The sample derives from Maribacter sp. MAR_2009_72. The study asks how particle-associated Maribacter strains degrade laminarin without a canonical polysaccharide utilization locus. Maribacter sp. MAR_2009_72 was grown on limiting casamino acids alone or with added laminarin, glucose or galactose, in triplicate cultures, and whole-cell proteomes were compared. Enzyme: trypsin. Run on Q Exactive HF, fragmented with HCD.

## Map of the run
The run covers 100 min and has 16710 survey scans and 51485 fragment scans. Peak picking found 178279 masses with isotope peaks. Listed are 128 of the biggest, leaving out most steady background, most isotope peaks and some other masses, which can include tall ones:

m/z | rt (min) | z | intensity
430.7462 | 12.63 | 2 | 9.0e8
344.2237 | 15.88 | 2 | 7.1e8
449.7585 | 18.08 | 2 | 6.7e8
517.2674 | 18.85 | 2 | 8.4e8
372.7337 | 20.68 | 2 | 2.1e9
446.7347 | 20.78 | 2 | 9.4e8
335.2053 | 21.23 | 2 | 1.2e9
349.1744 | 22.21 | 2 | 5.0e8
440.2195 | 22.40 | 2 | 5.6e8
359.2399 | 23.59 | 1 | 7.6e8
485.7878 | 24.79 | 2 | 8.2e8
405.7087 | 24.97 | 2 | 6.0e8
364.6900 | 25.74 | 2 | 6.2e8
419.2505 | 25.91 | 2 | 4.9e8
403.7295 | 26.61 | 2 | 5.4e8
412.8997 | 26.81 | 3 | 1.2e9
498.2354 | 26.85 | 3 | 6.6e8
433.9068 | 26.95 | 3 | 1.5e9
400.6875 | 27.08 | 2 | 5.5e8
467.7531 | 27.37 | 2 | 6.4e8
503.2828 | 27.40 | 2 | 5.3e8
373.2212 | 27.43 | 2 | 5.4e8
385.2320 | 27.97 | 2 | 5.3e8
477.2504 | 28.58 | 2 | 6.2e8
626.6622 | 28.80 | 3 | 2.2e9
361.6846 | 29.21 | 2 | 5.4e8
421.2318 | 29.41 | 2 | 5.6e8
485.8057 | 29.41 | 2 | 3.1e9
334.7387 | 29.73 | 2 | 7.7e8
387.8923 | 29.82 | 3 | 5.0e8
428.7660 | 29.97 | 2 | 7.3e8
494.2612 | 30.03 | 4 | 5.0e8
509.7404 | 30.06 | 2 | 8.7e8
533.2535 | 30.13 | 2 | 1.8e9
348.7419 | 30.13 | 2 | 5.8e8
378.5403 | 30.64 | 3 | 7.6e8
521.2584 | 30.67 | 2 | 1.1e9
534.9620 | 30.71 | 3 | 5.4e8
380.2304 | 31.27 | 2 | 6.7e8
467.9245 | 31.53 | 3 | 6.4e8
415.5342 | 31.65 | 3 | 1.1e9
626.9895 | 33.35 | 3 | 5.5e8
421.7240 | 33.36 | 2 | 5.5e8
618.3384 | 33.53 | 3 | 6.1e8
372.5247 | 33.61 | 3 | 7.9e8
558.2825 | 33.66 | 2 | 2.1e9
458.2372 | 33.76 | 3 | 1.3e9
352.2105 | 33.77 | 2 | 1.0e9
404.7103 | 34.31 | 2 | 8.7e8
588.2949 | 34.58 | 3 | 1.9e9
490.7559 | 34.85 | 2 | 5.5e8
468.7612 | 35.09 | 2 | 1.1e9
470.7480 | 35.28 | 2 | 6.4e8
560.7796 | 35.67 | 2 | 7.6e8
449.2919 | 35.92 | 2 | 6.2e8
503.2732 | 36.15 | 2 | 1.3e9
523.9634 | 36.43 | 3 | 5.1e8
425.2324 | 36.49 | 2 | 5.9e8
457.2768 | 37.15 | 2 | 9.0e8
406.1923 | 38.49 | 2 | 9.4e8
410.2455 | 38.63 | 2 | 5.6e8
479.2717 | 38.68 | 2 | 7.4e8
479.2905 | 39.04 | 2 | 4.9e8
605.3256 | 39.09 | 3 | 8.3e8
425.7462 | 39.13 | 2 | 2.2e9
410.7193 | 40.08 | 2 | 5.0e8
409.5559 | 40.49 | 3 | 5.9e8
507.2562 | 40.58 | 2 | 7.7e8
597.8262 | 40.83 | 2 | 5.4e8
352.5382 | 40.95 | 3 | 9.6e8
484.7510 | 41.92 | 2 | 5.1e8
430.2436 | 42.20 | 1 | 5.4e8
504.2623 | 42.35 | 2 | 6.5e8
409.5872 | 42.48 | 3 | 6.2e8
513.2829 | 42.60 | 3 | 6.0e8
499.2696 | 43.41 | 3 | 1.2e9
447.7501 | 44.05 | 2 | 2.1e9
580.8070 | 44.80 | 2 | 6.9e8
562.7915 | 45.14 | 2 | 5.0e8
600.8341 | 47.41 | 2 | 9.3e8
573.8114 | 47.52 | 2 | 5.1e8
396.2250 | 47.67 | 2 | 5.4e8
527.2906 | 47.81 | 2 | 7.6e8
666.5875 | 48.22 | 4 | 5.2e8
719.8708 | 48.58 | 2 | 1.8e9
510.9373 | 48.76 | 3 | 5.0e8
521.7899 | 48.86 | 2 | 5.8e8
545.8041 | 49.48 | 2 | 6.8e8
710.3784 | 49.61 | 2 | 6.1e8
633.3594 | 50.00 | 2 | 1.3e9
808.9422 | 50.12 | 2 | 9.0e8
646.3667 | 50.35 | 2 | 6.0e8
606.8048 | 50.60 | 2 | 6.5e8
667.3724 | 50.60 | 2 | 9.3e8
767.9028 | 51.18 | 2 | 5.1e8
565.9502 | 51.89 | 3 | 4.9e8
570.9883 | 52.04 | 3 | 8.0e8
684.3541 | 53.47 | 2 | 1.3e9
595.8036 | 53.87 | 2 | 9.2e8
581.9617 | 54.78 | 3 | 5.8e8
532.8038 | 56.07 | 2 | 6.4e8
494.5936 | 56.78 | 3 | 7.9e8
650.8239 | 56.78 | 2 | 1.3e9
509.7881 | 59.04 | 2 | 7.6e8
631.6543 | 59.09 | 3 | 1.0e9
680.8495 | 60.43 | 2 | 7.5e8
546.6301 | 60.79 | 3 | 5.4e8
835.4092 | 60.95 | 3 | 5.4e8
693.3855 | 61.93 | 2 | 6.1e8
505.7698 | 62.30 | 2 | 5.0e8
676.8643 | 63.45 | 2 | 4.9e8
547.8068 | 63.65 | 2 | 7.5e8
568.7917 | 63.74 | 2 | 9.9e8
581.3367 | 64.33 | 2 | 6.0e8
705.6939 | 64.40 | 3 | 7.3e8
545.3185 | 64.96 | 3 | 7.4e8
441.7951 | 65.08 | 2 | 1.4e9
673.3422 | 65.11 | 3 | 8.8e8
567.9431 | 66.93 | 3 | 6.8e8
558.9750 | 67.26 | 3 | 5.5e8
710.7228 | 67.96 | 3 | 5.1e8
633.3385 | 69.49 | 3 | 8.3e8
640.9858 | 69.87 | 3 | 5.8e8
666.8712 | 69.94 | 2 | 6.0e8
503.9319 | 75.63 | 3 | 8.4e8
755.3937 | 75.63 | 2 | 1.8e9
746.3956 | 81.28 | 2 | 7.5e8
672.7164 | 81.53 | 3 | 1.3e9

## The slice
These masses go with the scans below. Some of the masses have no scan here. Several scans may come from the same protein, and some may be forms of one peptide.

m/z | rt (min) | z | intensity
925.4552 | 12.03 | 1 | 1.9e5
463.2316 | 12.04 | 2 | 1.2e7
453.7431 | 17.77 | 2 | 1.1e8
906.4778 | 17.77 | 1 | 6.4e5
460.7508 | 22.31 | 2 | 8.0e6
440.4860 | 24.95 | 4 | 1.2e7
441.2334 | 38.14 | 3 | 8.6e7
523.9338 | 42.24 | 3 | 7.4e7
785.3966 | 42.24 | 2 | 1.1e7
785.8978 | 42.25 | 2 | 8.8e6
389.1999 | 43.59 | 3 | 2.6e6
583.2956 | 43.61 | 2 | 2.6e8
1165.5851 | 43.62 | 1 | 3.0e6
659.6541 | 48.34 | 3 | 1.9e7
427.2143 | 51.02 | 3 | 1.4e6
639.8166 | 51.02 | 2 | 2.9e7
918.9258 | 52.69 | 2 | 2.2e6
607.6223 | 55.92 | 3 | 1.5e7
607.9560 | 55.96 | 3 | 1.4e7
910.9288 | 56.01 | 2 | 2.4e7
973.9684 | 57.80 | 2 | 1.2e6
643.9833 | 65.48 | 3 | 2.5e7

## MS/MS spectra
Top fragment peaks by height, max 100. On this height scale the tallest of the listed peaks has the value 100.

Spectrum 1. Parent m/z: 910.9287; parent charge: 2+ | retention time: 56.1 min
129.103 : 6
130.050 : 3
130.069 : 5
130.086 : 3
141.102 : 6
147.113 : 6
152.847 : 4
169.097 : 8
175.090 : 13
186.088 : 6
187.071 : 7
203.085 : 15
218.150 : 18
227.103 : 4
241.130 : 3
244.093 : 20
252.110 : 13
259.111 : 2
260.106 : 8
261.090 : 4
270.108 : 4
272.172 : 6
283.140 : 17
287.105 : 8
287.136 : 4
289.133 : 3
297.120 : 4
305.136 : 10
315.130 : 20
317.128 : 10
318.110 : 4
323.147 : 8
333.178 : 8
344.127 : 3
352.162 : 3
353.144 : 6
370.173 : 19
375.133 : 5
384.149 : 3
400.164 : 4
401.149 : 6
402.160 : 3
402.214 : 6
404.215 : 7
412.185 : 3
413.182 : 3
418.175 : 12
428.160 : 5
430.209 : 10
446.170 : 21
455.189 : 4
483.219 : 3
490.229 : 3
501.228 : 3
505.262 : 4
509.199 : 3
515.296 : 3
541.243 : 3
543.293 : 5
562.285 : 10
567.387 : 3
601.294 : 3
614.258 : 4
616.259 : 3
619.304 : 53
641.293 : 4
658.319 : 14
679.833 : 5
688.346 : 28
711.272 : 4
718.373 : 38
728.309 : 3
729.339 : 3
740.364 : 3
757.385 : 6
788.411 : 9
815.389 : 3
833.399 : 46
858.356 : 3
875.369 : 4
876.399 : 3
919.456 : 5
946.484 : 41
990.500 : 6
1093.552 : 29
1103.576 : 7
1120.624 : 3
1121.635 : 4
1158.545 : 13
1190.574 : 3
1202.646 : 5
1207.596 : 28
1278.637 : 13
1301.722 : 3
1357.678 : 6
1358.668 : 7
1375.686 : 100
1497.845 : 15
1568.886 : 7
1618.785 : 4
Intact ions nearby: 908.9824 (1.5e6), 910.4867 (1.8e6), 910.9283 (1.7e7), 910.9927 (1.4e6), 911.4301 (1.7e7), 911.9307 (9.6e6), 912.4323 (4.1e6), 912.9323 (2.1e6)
Interpretation: MAGGEPANFLDVGGTADAK - 99%
Fragment matches:
  147.113 y1
  218.150 y2
  333.178 y3
  404.215 y4
  505.262 y5
  562.285 y6
  619.304 y7
  718.373 y8
  833.399 y9
  946.484 y10
  1093.552 y11
  1207.596 y12
  1278.637 y13
  1375.686 y14
  688.346 y14++
  1618.785 y17
  203.085 b2
  260.106 b3
  317.128 b4
  446.170 b5
  614.258 b7
  728.309 b8
  875.369 b9
  129.103 y1-H2O
  130.086 y1-NH3
  601.294 y7-H2O
  815.389 y9-H2O
  1190.574 y12-NH3
  1357.678 y14-H2O
  1358.668 y14-NH3
  679.833 y14-NH3++
  428.160 b5-H2O
  711.272 b8-NH3
  175.090 a2
  289.133 a4
  418.175 a5
  141.102 internal-PA-CO
  169.097 internal-PA
  186.088 internal-AN
  187.071 internal-GE
  227.103 internal-EP
  244.093 internal-GGE
  283.140 internal-PAN
  287.136 internal-GGTA
  315.130 internal-AGGE
  412.185 internal-EPAN
  430.209 internal-PANF
  490.229 internal-NFLD
  543.293 internal-PANFL
  658.319 internal-PANFLD

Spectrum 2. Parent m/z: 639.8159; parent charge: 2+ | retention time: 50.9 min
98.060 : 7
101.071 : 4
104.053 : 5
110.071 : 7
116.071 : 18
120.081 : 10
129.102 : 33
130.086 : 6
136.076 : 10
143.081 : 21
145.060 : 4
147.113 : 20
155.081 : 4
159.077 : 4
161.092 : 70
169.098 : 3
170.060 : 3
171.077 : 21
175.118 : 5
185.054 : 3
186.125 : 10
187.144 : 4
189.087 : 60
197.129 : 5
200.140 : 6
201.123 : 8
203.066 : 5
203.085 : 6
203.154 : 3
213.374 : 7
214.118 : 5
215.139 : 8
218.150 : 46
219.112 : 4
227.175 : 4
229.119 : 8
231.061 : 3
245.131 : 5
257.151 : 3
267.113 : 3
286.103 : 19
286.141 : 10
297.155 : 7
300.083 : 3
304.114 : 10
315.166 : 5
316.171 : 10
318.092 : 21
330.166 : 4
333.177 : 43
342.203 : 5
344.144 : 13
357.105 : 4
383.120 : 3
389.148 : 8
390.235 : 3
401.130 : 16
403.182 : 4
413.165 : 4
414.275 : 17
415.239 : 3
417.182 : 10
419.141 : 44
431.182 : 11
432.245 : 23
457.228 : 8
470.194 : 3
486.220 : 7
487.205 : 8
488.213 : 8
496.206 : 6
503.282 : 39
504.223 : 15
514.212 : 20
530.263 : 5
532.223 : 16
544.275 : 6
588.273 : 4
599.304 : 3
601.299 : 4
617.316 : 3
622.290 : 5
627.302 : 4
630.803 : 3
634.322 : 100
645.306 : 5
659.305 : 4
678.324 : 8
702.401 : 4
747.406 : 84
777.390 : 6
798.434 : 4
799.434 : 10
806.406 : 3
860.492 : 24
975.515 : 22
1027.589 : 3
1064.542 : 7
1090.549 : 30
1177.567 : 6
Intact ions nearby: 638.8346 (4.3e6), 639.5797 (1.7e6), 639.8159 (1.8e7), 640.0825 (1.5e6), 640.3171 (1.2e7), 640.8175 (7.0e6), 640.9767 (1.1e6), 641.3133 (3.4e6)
Interpretation: TSDDLIMAVDAK - 99%
Fragment matches:
  147.113 y1
  218.150 y2
  333.177 y3
  432.245 y4
  503.282 y5
  634.322 y6
  747.406 y7
  860.492 y8
  975.515 y9
  1090.549 y10
  1177.567 y11
  189.087 b2
  304.114 b3
  419.141 b4
  532.223 b5
  645.306 b6
  129.102 y1-H2O
  130.086 y1-NH3
  200.140 y2-H2O
  201.123 y2-NH3
  315.166 y3-H2O
  171.077 b2-H2O
  286.103 b3-H2O
  401.130 b4-H2O
  514.212 b5-H2O
  627.302 b6-H2O
  161.092 a2
  617.316 a6
  185.054 internal-SD-H2O
  203.066 internal-SD
  203.085 internal-MA
  227.175 internal-LI
  229.119 internal-DL
  231.061 internal-DD
  245.131 internal-IM
  286.141 internal-AVD
  300.083 internal-SDD-H2O
  316.171 internal-IMA
  318.092 internal-SDD
  342.203 internal-DLI
  344.144 internal-DDL
  415.239 internal-IMAV
  417.182 internal-MAVD
  457.228 internal-DDLI
  104.053 imm. M

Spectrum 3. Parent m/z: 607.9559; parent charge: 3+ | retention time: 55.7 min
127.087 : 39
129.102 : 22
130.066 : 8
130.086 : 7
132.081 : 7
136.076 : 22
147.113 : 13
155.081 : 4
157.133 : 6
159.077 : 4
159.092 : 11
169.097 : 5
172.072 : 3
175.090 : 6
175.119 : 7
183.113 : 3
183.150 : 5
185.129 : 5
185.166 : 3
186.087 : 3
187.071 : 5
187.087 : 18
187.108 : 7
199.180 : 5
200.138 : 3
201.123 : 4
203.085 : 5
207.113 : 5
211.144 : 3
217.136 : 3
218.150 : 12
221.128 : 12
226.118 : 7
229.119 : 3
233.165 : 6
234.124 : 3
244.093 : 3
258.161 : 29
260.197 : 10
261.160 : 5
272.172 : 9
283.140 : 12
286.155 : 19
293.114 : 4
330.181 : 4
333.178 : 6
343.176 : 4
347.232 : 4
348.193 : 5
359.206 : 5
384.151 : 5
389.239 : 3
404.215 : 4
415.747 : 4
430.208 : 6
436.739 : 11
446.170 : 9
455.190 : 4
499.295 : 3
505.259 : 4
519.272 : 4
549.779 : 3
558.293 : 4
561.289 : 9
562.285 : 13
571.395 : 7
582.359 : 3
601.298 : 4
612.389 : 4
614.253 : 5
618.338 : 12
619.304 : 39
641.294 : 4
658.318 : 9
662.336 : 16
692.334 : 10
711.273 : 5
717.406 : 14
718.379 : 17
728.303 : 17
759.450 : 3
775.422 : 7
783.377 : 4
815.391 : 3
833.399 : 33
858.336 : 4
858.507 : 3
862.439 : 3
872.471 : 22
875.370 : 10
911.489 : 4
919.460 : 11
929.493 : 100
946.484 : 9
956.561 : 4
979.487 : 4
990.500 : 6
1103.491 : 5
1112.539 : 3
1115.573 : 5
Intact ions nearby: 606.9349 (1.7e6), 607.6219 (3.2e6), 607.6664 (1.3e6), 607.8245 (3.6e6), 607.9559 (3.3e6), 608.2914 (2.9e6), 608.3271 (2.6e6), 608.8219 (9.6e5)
Interpretation: MAGGEPANFLDVGGTADAK at M+1 - 99%
Fragment matches:
  147.113 y1
  218.150 y2
  333.178 y3
  404.215 y4
  505.259 y5
  562.285 y6
  619.304 y7
  718.379 y8
  833.399 y9
  946.484 y10
  203.085 b2
  446.170 b5
  614.253 b7
  728.303 b8
  875.370 b9
  1103.491 b11
  129.102 y1-H2O
  130.086 y1-NH3
  200.138 y2-H2O
  201.123 y2-NH3
  601.298 y7-H2O
  815.391 y9-H2O
  711.273 b8-NH3
  858.336 b9-NH3
  175.090 a2
  186.087 internal-AGG
  244.093 internal-GGE
  283.140 internal-PAN
  430.208 internal-PANF
  658.318 internal-PANFLD

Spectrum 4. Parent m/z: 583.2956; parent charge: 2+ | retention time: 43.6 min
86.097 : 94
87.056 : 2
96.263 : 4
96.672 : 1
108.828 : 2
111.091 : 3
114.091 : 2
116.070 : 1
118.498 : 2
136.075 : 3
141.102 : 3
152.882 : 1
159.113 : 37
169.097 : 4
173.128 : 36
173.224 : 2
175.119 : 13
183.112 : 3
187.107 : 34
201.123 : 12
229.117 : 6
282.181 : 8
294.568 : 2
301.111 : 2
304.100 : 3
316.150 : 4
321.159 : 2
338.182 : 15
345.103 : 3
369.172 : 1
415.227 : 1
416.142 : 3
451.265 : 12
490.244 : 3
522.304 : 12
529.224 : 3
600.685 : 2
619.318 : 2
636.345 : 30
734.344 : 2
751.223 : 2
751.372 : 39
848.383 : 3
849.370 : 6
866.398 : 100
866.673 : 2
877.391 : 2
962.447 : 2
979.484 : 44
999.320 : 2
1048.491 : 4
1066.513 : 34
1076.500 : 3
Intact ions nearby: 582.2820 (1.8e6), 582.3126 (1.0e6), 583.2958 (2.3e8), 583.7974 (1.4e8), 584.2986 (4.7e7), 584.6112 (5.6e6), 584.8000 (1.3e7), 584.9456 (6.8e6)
Interpretation: VSIDDNALYR - 99%
Fragment matches:
  175.119 y1
  338.182 y2
  451.265 y3
  522.304 y4
  636.345 y5
  751.372 y6
  866.398 y7
  979.484 y8
  490.244 y8++
  1066.513 y9
  187.107 b2
  321.159 y2-NH3
  619.318 y5-NH3
  734.344 y6-NH3
  848.383 y7-H2O
  849.370 y7-NH3
  962.447 y8-NH3
  169.097 b2-H2O
  282.181 b3-H2O
  159.113 a2
  173.128 internal-SI-CO
  183.112 internal-SI-H2O
  201.123 internal-SI
  229.117 internal-ID
  316.150 internal-SID
  345.103 internal-DDN
  416.142 internal-DDNA
  86.097 imm. L/I
  87.056 imm. N
  136.075 imm. Y

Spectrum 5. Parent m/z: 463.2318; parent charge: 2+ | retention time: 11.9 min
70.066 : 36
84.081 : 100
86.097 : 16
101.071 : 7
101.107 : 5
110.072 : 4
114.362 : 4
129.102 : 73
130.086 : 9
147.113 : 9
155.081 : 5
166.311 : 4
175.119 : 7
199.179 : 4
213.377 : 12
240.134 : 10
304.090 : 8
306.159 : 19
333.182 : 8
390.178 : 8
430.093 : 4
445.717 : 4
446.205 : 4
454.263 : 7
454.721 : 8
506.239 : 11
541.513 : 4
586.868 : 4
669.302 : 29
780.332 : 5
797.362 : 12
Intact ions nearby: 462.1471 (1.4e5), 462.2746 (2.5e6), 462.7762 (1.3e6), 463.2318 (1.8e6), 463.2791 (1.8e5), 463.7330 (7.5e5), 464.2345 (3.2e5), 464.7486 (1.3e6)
Interpretation: KQYAEMR - 99%
Fragment matches:
  175.119 y1
  306.159 y2
  506.239 y4
  669.302 y5
  797.362 y6
  780.332 y6-NH3
  390.178 y6-H2O++
  240.134 b2-NH3
  101.107 a1
  454.721 p-NH3++
  84.081 imm. K-NH3
  101.071 imm. Q

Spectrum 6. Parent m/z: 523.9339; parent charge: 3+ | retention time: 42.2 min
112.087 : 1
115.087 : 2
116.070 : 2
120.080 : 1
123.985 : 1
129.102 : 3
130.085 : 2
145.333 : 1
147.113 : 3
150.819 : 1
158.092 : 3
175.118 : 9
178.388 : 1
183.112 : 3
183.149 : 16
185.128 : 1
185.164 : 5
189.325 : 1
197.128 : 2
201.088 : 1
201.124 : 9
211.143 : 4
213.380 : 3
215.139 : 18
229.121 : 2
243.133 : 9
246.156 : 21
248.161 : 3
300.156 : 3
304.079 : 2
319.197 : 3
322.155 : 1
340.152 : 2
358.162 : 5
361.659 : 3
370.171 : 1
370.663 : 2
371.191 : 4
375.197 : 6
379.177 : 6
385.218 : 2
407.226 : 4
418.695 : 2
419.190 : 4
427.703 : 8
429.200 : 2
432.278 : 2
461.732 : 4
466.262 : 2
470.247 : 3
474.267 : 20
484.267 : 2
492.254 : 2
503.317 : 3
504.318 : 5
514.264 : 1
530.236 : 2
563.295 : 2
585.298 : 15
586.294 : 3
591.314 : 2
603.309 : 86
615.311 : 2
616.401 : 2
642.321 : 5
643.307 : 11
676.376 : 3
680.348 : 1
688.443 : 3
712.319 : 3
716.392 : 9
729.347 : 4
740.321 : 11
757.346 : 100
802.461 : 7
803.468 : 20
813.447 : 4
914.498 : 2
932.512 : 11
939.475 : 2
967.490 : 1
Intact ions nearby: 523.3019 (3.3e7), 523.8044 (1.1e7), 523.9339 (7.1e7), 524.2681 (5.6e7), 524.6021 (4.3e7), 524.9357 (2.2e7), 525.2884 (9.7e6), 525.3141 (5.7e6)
Interpretation: DLREENPIEVEAR - 99%
Fragment matches:
  175.118 y1
  246.156 y2
  375.197 y3
  474.267 y4
  603.309 y5
  716.392 y6
  813.447 y7
  407.226 y7++
  229.121 b2
  385.218 b3
  514.264 b4
  643.307 b5
  322.155 b5++
  757.346 b6
  379.177 b6++
  427.703 b7++
  967.490 b8
  158.092 y1-NH3
  585.298 y5-H2O
  740.321 b6-NH3
  370.171 b6-H2O++
  370.663 b6-NH3++
  418.695 b7-H2O++
  419.190 b7-NH3++
  201.124 a2
  615.311 a5
  729.347 a6
  183.149 internal-PI-CO
  201.088 internal-EA
  211.143 internal-PI
  215.139 internal-IE-CO
  243.133 internal-IE
  300.156 internal-VEA
  340.152 internal-EVE-H2O
  358.162 internal-EVE
  429.200 internal-EVEA
  112.087 imm. R-NH3

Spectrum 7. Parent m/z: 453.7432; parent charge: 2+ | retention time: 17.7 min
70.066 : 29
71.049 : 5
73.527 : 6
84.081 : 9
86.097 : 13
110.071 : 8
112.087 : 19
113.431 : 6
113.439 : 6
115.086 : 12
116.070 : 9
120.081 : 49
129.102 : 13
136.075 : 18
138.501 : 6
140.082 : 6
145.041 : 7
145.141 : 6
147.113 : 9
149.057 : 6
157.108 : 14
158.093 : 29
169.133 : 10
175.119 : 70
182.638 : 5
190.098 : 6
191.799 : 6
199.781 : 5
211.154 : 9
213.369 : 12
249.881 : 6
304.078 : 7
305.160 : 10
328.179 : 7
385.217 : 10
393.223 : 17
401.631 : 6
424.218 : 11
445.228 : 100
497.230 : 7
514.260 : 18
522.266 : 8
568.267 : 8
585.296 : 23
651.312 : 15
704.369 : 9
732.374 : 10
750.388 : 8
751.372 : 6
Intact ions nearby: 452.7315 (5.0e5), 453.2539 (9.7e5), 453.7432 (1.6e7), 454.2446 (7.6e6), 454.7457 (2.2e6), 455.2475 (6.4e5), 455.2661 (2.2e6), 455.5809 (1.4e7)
Interpretation: RVEEAFR - 99%
Fragment matches:
  175.119 y1
  393.223 y3
  522.266 y4
  651.312 y5
  750.388 y6
  385.217 b3
  514.260 b4
  585.296 b5
  732.374 b6
  157.108 y1-H2O
  158.093 y1-NH3
  305.160 y2-NH3
  497.230 b4-NH3
  568.267 b5-NH3
  704.369 a6
  445.228 p-NH3++
  112.087 imm. R-NH3
  120.081 imm. F

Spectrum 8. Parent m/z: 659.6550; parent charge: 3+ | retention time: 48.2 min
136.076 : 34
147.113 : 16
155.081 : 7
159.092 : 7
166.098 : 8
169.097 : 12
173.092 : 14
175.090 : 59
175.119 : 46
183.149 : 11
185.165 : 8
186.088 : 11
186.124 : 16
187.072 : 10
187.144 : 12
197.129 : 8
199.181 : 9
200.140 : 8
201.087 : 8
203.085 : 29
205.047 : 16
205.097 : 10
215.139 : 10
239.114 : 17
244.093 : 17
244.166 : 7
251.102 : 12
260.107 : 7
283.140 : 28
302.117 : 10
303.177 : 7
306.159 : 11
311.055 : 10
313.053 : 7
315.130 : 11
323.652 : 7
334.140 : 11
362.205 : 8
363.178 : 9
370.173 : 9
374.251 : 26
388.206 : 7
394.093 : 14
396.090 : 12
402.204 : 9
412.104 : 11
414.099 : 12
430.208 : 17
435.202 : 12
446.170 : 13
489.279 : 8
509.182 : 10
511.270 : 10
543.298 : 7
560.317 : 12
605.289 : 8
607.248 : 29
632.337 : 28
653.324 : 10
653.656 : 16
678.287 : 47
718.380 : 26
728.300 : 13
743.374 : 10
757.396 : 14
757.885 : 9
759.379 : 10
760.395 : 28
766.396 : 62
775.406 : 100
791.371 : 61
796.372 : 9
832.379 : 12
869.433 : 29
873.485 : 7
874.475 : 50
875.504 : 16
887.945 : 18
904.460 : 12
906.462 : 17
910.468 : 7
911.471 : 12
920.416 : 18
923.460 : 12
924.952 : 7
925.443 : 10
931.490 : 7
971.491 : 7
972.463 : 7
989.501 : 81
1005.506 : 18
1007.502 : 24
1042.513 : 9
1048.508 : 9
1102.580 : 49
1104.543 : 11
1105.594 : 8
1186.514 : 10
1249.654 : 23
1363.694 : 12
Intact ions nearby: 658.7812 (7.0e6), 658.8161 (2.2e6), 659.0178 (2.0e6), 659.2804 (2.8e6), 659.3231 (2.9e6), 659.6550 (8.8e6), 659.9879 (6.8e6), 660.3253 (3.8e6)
Against scan 1, this peptide measures about 156.10 Da heavier. The peaks in common include that scan's b2, b3, b5 and b8. Moved by the same mass: that scan's y2 to 374.251 (y3 here), y3 to 489.279 (y4 here), y4 to 560.317 (y5 here), y6 to 718.380 (y7 here), y7 to 775.406 (y8 here).
Interpretation: MAGGEPANFLDVGGTADAKR - 99%
Fragment matches:
  175.119 y1
  374.251 y3
  489.279 y4
  560.317 y5
  718.380 y7
  775.406 y8
  388.206 y8++
  874.475 y9
  989.501 y10
  1102.580 y11
  1249.654 y12
  1363.694 y13
  766.396 y15++
  887.945 y18++
  923.460 y19++
  203.085 b2
  260.107 b3
  446.170 b5
  728.300 b8
  757.396 y8-H2O
  971.491 y10-H2O
  972.463 y10-NH3
  757.885 y15-NH3++
  175.090 a2
  653.656 p-H2O+++
  155.081 internal-TA-H2O
  169.097 internal-PA
  173.092 internal-TA
  186.088 internal-AN
  187.072 internal-GE
  200.140 internal-AK
  244.093 internal-GGE
  283.140 internal-PAN
  315.130 internal-AGGE
  430.208 internal-PANF

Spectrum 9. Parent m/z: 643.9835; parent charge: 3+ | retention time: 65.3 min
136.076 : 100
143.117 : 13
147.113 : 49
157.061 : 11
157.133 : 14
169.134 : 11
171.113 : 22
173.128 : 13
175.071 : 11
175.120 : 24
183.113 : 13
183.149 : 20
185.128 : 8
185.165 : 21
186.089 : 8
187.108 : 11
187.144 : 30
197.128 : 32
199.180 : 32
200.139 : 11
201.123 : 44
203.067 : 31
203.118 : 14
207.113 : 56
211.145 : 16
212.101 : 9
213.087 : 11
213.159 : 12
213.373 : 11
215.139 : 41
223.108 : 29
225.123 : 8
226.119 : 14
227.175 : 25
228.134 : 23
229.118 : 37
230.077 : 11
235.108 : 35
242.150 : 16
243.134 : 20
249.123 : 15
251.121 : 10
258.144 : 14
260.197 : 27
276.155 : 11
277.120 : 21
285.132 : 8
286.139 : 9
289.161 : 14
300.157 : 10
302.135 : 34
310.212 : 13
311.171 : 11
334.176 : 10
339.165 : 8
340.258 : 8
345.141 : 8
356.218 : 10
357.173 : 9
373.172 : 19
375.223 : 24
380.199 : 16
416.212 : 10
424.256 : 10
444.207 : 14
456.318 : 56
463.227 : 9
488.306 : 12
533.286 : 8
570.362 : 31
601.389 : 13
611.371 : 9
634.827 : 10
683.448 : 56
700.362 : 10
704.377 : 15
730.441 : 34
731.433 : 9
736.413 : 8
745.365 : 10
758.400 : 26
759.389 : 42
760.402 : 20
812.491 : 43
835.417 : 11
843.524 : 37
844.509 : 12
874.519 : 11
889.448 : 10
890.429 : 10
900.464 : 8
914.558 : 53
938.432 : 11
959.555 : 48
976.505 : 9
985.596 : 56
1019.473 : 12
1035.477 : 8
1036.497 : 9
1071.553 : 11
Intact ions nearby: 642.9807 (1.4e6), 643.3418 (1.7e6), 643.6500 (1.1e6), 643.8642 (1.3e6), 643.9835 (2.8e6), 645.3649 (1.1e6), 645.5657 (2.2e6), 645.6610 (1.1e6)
Interpretation: AYVESDSSMFEINPVLK at M+1 - 99%
Fragment matches:
  147.113 y1
  260.197 y2
  456.318 y4
  570.362 y5
  683.448 y6
  812.491 y7
  959.555 y8
  235.108 b2
  334.176 b3
  207.113 a2
  310.212 internal-PVL
  311.171 internal-NPV
  424.256 internal-INPV
  136.076 imm. Y

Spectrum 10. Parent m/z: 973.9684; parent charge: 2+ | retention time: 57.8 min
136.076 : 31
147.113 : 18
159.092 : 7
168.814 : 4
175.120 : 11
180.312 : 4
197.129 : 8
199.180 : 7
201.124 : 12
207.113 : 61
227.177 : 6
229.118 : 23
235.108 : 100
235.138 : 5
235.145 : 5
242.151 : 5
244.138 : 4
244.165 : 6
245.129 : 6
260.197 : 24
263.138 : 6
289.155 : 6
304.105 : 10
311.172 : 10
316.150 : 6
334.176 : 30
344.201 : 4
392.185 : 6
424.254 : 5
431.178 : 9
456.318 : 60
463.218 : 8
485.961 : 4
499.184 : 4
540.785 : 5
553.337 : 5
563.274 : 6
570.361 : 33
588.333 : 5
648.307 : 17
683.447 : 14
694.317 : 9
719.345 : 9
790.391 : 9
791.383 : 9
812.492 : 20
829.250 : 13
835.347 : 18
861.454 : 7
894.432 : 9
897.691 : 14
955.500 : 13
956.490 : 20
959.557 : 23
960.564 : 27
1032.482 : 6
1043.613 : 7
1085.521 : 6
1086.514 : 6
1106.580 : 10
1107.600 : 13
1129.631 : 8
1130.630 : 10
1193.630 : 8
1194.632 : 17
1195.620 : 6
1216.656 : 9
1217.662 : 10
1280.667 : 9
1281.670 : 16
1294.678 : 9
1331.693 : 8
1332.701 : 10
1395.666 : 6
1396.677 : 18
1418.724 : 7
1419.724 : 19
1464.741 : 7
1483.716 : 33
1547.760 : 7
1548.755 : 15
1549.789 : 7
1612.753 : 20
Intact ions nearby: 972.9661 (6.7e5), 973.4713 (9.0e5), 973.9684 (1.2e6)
Interpretation: AYVESDSSM(+15.99)FEINPVLK at M+2 - 99%
Fragment matches:
  147.113 y1
  260.197 y2
  456.318 y4
  570.361 y5
  683.447 y6
  812.492 y7
  959.557 y8
  1106.580 y9
  1193.630 y10
  1280.667 y11
  1395.666 y12
  235.108 b2
  334.176 b3
  463.218 b4
  553.337 y5-NH3
  1129.631 y10-CH4SO
  1216.656 y11-CH4SO
  1418.724 y13-CH4SO
  1547.760 y14-CH4SO
  207.113 a2
  197.129 internal-PV
  201.124 internal-VE-CO
  229.118 internal-VE
  235.145 internal-YV-CO
  263.138 internal-YV
  311.172 internal-NPV
  316.150 internal-VES
  392.185 internal-YVE
  424.254 internal-INPV
  431.178 internal-VESD
  136.076 imm. Y
  960.564 y8 isotope
  1130.630 y10-CH4SO isotope
  1194.632 y10 isotope
  1217.662 y11-CH4SO isotope
  1281.670 y11 isotope
  1396.677 y12 isotope
  1419.724 y13-CH4SO isotope
  1548.755 y14-CH4SO isotope

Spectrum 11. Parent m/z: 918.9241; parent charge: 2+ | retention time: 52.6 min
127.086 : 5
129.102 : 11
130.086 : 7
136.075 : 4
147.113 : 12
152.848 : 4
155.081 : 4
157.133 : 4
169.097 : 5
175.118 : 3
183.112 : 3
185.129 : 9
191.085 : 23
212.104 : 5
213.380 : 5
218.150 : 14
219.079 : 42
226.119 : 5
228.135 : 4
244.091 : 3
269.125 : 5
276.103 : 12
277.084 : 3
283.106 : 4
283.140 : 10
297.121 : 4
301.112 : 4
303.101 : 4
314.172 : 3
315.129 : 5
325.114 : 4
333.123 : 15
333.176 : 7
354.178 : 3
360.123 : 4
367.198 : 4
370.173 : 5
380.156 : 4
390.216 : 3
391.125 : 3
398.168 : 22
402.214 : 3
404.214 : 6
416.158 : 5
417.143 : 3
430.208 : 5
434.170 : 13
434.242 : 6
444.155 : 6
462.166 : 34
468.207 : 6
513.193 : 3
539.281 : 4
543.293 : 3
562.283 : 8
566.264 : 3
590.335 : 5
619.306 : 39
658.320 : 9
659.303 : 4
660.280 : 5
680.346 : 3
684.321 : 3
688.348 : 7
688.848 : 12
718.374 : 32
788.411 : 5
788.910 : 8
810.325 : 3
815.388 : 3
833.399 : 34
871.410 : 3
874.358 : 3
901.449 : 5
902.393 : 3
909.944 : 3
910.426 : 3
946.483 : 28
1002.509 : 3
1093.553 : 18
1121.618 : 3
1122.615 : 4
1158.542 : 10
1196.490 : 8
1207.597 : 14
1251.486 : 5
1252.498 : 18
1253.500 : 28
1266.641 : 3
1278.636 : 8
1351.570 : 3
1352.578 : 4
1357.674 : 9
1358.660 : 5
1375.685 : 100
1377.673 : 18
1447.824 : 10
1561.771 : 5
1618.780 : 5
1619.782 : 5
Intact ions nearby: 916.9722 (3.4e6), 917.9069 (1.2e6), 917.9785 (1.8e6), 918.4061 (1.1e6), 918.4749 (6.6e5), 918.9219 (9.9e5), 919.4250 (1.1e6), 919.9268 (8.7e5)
Compared with scan 1, this peptide measures about 15.99 Da heavier. Shared peaks include that scan's y9, y10, y11, y12, y13, y14, y14++ and y17. Shifted by that mass: that scan's b2 to 219.079, b3 to 276.103, b4 to 333.123, b5 to 462.166.
Interpretation: M(+15.99)AGGEPANFLDVGGTADAK - 99%
Fragment matches:
  147.113 y1
  218.150 y2
  333.176 y3
  404.214 y4
  562.283 y6
  619.306 y7
  718.374 y8
  833.399 y9
  946.483 y10
  1093.553 y11
  1207.597 y12
  1278.636 y13
  1375.685 y14
  688.348 y14++
  1618.780 y17
  219.079 b2
  276.103 b3
  333.123 b4
  462.166 b5
  129.102 y1-H2O
  130.086 y1-NH3
  815.388 y9-H2O
  1357.674 y14-H2O
  1358.660 y14-NH3
  155.081 b2-CH4SO
  212.104 b3-CH4SO
  269.125 b4-CH4SO
  398.168 b5-CH4SO
  444.155 b5-H2O
  191.085 a2
  434.170 a5
  169.097 internal-PA
  244.091 internal-GGE
  283.140 internal-PAN
  315.129 internal-AGGE
  430.208 internal-PANF
  543.293 internal-PANFL
  658.320 internal-PANFLD
  1619.782 y17 isotope

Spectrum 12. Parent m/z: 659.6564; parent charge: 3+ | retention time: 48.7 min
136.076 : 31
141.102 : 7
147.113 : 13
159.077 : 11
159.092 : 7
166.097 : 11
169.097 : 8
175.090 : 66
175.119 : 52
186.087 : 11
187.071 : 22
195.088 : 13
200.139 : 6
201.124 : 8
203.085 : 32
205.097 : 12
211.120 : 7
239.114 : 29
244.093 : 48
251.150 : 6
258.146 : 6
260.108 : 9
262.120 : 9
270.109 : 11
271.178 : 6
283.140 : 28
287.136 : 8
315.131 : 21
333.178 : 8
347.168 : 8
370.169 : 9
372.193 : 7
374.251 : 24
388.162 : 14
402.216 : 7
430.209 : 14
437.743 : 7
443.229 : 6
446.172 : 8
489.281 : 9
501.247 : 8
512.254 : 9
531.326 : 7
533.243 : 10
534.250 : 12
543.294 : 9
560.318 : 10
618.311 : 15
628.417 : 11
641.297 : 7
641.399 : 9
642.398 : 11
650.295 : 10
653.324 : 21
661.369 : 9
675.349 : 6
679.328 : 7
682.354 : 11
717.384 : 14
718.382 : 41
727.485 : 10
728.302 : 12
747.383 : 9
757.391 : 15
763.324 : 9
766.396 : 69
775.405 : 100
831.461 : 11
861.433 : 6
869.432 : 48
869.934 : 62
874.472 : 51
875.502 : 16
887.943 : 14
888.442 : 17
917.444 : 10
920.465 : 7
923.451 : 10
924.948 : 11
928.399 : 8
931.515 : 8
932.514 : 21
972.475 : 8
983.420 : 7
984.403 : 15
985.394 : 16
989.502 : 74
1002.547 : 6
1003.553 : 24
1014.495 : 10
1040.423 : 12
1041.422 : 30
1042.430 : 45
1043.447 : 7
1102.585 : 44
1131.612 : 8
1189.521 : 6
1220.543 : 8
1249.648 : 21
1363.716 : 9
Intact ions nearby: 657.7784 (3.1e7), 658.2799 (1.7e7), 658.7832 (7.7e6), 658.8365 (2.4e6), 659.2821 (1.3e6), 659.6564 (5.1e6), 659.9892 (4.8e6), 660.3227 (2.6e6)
The same precursor as scan 8. The peaks in common include that scan's y9, y10, y11, y12, y13, y15++, y18++ and y19++.
Interpretation: MAGGEPANFLDVGGTADAKR - 99%
Fragment matches:
  175.119 y1
  374.251 y3
  489.281 y4
  560.318 y5
  661.369 y6
  718.382 y7
  775.405 y8
  874.472 y9
  437.743 y9++
  989.502 y10
  1102.585 y11
  1249.648 y12
  1363.716 y13
  682.354 y13++
  766.396 y15++
  887.943 y18++
  923.451 y19++
  203.085 b2
  260.108 b3
  446.172 b5
  728.302 b8
  543.294 y5-NH3
  757.391 y8-H2O
  972.475 y10-NH3
  175.090 a2
  141.102 internal-PA-CO
  159.077 internal-GT
  169.097 internal-PA
  186.087 internal-AN
  187.071 internal-GE
  200.139 internal-AK
  244.093 internal-GGE
  262.120 internal-NF
  283.140 internal-PAN
  287.136 internal-GGTA
  315.131 internal-AGGE
  430.209 internal-PANF
  888.442 y18++ isotope

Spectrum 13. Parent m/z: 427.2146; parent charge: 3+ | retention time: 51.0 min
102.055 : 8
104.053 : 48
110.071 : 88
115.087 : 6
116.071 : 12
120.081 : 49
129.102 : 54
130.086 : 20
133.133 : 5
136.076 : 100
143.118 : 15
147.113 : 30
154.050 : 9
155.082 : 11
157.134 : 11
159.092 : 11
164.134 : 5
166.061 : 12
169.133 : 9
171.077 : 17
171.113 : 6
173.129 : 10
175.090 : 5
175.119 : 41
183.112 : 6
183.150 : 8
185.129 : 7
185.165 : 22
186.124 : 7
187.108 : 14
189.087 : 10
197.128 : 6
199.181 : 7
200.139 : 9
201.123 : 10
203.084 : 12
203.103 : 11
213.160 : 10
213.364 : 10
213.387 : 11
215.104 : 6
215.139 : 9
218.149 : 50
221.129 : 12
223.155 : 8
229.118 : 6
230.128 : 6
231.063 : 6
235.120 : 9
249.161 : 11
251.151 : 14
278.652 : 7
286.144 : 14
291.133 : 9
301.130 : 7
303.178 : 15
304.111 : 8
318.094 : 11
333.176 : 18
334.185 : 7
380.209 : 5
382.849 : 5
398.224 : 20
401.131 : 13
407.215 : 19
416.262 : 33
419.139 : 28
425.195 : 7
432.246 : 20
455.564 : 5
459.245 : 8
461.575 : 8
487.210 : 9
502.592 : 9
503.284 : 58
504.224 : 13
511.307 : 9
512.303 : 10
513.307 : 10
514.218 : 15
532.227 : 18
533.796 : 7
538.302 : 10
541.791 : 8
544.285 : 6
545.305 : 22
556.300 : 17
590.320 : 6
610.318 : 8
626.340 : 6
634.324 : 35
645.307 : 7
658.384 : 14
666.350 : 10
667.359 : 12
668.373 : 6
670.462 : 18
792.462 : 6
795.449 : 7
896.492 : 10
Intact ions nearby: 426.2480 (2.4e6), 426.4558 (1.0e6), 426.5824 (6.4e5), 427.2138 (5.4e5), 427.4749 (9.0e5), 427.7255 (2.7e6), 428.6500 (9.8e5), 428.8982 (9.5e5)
Interpretation: TSDDLIMAVDAK at M+1 - 99%
Fragment matches:
  147.113 y1
  218.149 y2
  333.176 y3
  432.246 y4
  503.284 y5
  634.324 y6
  189.087 b2
  304.111 b3
  419.139 b4
  532.227 b5
  645.307 b6
  129.102 y1-H2O
  130.086 y1-NH3
  200.139 y2-H2O
  201.123 y2-NH3
  171.077 b2-H2O
  401.131 b4-H2O
  514.218 b5-H2O
  318.094 internal-SDD
  104.053 imm. M

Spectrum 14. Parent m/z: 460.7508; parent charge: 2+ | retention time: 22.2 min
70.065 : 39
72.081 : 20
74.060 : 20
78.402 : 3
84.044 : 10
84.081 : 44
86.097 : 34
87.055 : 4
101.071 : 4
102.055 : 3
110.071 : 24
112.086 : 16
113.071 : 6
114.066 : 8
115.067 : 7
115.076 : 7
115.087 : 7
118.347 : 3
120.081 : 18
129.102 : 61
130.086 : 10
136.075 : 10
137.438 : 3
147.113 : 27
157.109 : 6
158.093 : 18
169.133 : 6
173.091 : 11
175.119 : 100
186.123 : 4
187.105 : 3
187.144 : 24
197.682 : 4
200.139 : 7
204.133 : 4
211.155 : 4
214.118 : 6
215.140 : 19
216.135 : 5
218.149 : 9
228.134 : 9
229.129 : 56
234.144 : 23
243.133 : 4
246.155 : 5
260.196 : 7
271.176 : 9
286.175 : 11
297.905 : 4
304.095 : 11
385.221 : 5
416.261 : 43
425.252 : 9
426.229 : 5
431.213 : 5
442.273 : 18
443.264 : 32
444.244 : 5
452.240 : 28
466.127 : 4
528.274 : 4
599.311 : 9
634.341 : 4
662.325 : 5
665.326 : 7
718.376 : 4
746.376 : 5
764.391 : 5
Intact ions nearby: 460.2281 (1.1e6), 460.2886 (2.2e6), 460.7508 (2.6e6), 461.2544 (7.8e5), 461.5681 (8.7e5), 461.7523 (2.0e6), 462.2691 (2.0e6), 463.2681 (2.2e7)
Compared with scan 7, the neutral mass is about 14.02 Da heavier. Shared peaks include scan 7's b3 and y1. Moved by the same mass: scan 7's b4 to 528.274, b5 to 599.311, b6 to 746.376, y5 to 665.326, y6 to 764.391.
Interpretation: RVEE(+14.02)AFR - 80%; else RVE(+14.02)EAFR - 10%
The doubt is over which residue is modified.
Fragment matches, assuming the first:
  175.119 y1
  665.326 y5
  764.391 y6
  385.221 b3
  528.274 b4
  599.311 b5
  746.376 b6
  157.109 y1-H2O
  158.093 y1-NH3
  452.240 p-NH3++
  72.081 imm. V
  84.044 imm. E-H2O
  102.055 imm. E
  112.086 imm. R-NH3
  120.081 imm. F

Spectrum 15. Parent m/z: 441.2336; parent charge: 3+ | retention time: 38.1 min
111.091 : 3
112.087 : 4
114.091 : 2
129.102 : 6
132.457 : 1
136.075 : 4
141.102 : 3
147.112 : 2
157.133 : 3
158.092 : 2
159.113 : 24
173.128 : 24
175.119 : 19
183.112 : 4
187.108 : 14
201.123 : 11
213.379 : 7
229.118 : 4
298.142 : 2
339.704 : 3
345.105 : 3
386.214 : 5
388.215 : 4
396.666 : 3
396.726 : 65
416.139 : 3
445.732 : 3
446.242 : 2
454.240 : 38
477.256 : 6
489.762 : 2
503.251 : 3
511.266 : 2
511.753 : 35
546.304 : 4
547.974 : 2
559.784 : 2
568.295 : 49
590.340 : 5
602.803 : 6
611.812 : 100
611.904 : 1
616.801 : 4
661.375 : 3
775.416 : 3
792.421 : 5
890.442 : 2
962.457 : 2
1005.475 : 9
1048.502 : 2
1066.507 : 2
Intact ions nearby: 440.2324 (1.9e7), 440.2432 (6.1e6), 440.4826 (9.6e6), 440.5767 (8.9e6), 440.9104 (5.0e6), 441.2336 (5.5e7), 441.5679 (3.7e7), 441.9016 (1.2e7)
Against scan 4, the neutral mass is about 156.10 Da heavier. Recurring here: that scan's b2 and y1. Shifted by that mass, divided by the ion's charge: that scan's y8++ to 568.295 (y9++ here).
Interpretation: VSIDDNALYRR - 99%
Fragment matches:
  175.119 y1
  339.704 y5++
  396.726 y6++
  454.240 y7++
  511.753 y8++
  568.295 y9++
  611.812 y10++
  187.108 b2
  158.092 y1-NH3
  477.256 y3-NH3
  590.340 y4-NH3
  661.375 y5-NH3
  775.416 y6-NH3
  388.215 y6-NH3++
  890.442 y7-NH3
  445.732 y7-NH3++
  1005.475 y8-NH3
  559.784 y9-NH3++
  602.803 y10-H2O++
  159.113 a2
  173.128 internal-SI-CO
  183.112 internal-SI-H2O
  201.123 internal-SI
  229.118 internal-ID
  345.105 internal-DDN
  416.139 internal-DDNA
  112.087 imm. R-NH3
  136.075 imm. Y

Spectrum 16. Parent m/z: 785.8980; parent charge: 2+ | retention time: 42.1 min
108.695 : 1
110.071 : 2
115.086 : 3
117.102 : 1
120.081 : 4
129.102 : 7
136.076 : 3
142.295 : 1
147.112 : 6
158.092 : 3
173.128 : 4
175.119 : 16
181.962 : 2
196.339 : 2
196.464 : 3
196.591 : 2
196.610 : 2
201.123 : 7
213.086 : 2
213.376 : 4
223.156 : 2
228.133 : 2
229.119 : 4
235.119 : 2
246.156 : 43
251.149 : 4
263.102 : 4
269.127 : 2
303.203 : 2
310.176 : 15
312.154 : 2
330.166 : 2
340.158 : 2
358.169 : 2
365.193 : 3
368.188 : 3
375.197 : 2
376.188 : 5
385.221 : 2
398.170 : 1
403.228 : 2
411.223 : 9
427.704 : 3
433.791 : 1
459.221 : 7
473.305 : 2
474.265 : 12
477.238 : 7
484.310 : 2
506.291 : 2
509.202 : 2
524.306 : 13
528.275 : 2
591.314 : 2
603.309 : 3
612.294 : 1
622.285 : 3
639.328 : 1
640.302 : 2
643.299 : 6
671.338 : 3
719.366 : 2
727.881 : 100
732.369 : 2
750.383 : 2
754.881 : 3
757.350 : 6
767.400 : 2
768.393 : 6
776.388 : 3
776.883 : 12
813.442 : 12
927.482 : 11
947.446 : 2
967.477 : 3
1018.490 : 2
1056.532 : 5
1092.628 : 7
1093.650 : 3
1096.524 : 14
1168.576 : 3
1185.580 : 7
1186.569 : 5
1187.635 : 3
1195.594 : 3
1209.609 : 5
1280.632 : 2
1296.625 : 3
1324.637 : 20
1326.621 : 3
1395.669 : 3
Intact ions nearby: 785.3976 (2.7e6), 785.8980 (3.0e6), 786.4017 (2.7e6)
Interpretation: DLREENPIEVEAR at M+1 - 99%
Fragment matches:
  175.119 y1
  246.156 y2
  375.197 y3
  474.265 y4
  603.309 y5
  813.442 y7
  927.482 y8
  1056.532 y9
  1185.580 y10
  671.338 y11++
  727.881 y12++
  229.119 b2
  385.221 b3
  643.299 b5
  757.350 b6
  427.704 b7++
  967.477 b8
  1096.524 b9
  1195.594 b10
  1324.637 b11
  1395.669 b12
  158.092 y1-NH3
  358.169 y3-NH3
  719.366 y12-NH3++
  368.188 b3-NH3
  201.123 a2
  776.388 p-H2O++
  776.883 p-NH3++
  528.275 internal-LREE

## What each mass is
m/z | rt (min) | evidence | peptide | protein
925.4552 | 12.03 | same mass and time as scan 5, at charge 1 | KQYAEMR | sucC
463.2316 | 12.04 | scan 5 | KQYAEMR | sucC
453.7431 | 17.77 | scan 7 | RVEEAFR | sucC
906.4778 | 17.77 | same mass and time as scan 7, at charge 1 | RVEEAFR | sucC
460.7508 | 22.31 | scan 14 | RVEE(+14.02)AFR (site uncertain) | sucC
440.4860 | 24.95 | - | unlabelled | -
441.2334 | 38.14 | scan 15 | VSIDDNALYRR | sucC
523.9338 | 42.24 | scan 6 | DLREENPIEVEAR | sucC
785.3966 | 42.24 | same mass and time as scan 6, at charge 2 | DLREENPIEVEAR | sucC
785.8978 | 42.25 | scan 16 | DLREENPIEVEAR at M+1 | sucC
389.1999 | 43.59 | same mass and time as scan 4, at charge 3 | VSIDDNALYR | sucC
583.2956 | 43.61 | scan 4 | VSIDDNALYR | sucC
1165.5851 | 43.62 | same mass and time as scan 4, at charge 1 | VSIDDNALYR | sucC
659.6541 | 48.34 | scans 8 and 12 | MAGGEPANFLDVGGTADAKR | sucC
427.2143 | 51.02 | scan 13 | TSDDLIMAVDAK at M+1 | sucC
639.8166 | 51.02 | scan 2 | TSDDLIMAVDAK | sucC
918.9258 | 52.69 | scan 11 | M(+15.99)AGGEPANFLDVGGTADAK | sucC
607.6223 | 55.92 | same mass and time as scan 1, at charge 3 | MAGGEPANFLDVGGTADAK | sucC
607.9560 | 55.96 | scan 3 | MAGGEPANFLDVGGTADAK at M+1 | sucC
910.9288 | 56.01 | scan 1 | MAGGEPANFLDVGGTADAK | sucC
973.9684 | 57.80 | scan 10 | AYVESDSSM(+15.99)FEINPVLK at M+2 | sucC
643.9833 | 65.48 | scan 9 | AYVESDSSMFEINPVLK at M+1 | sucC

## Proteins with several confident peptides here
- Scans 1, 2, 3, 4, 5, 6, 7, 8, 9, 10, 11, 12, 13, 14, 15 and 16: 9 peptides of Succinate--CoA ligase [ADP-forming] subunit beta (sucC, A0A1H4PDT6, Maribacter dokdonensis). These scans cover residues 196-255 and 287-312 of its 397 residues.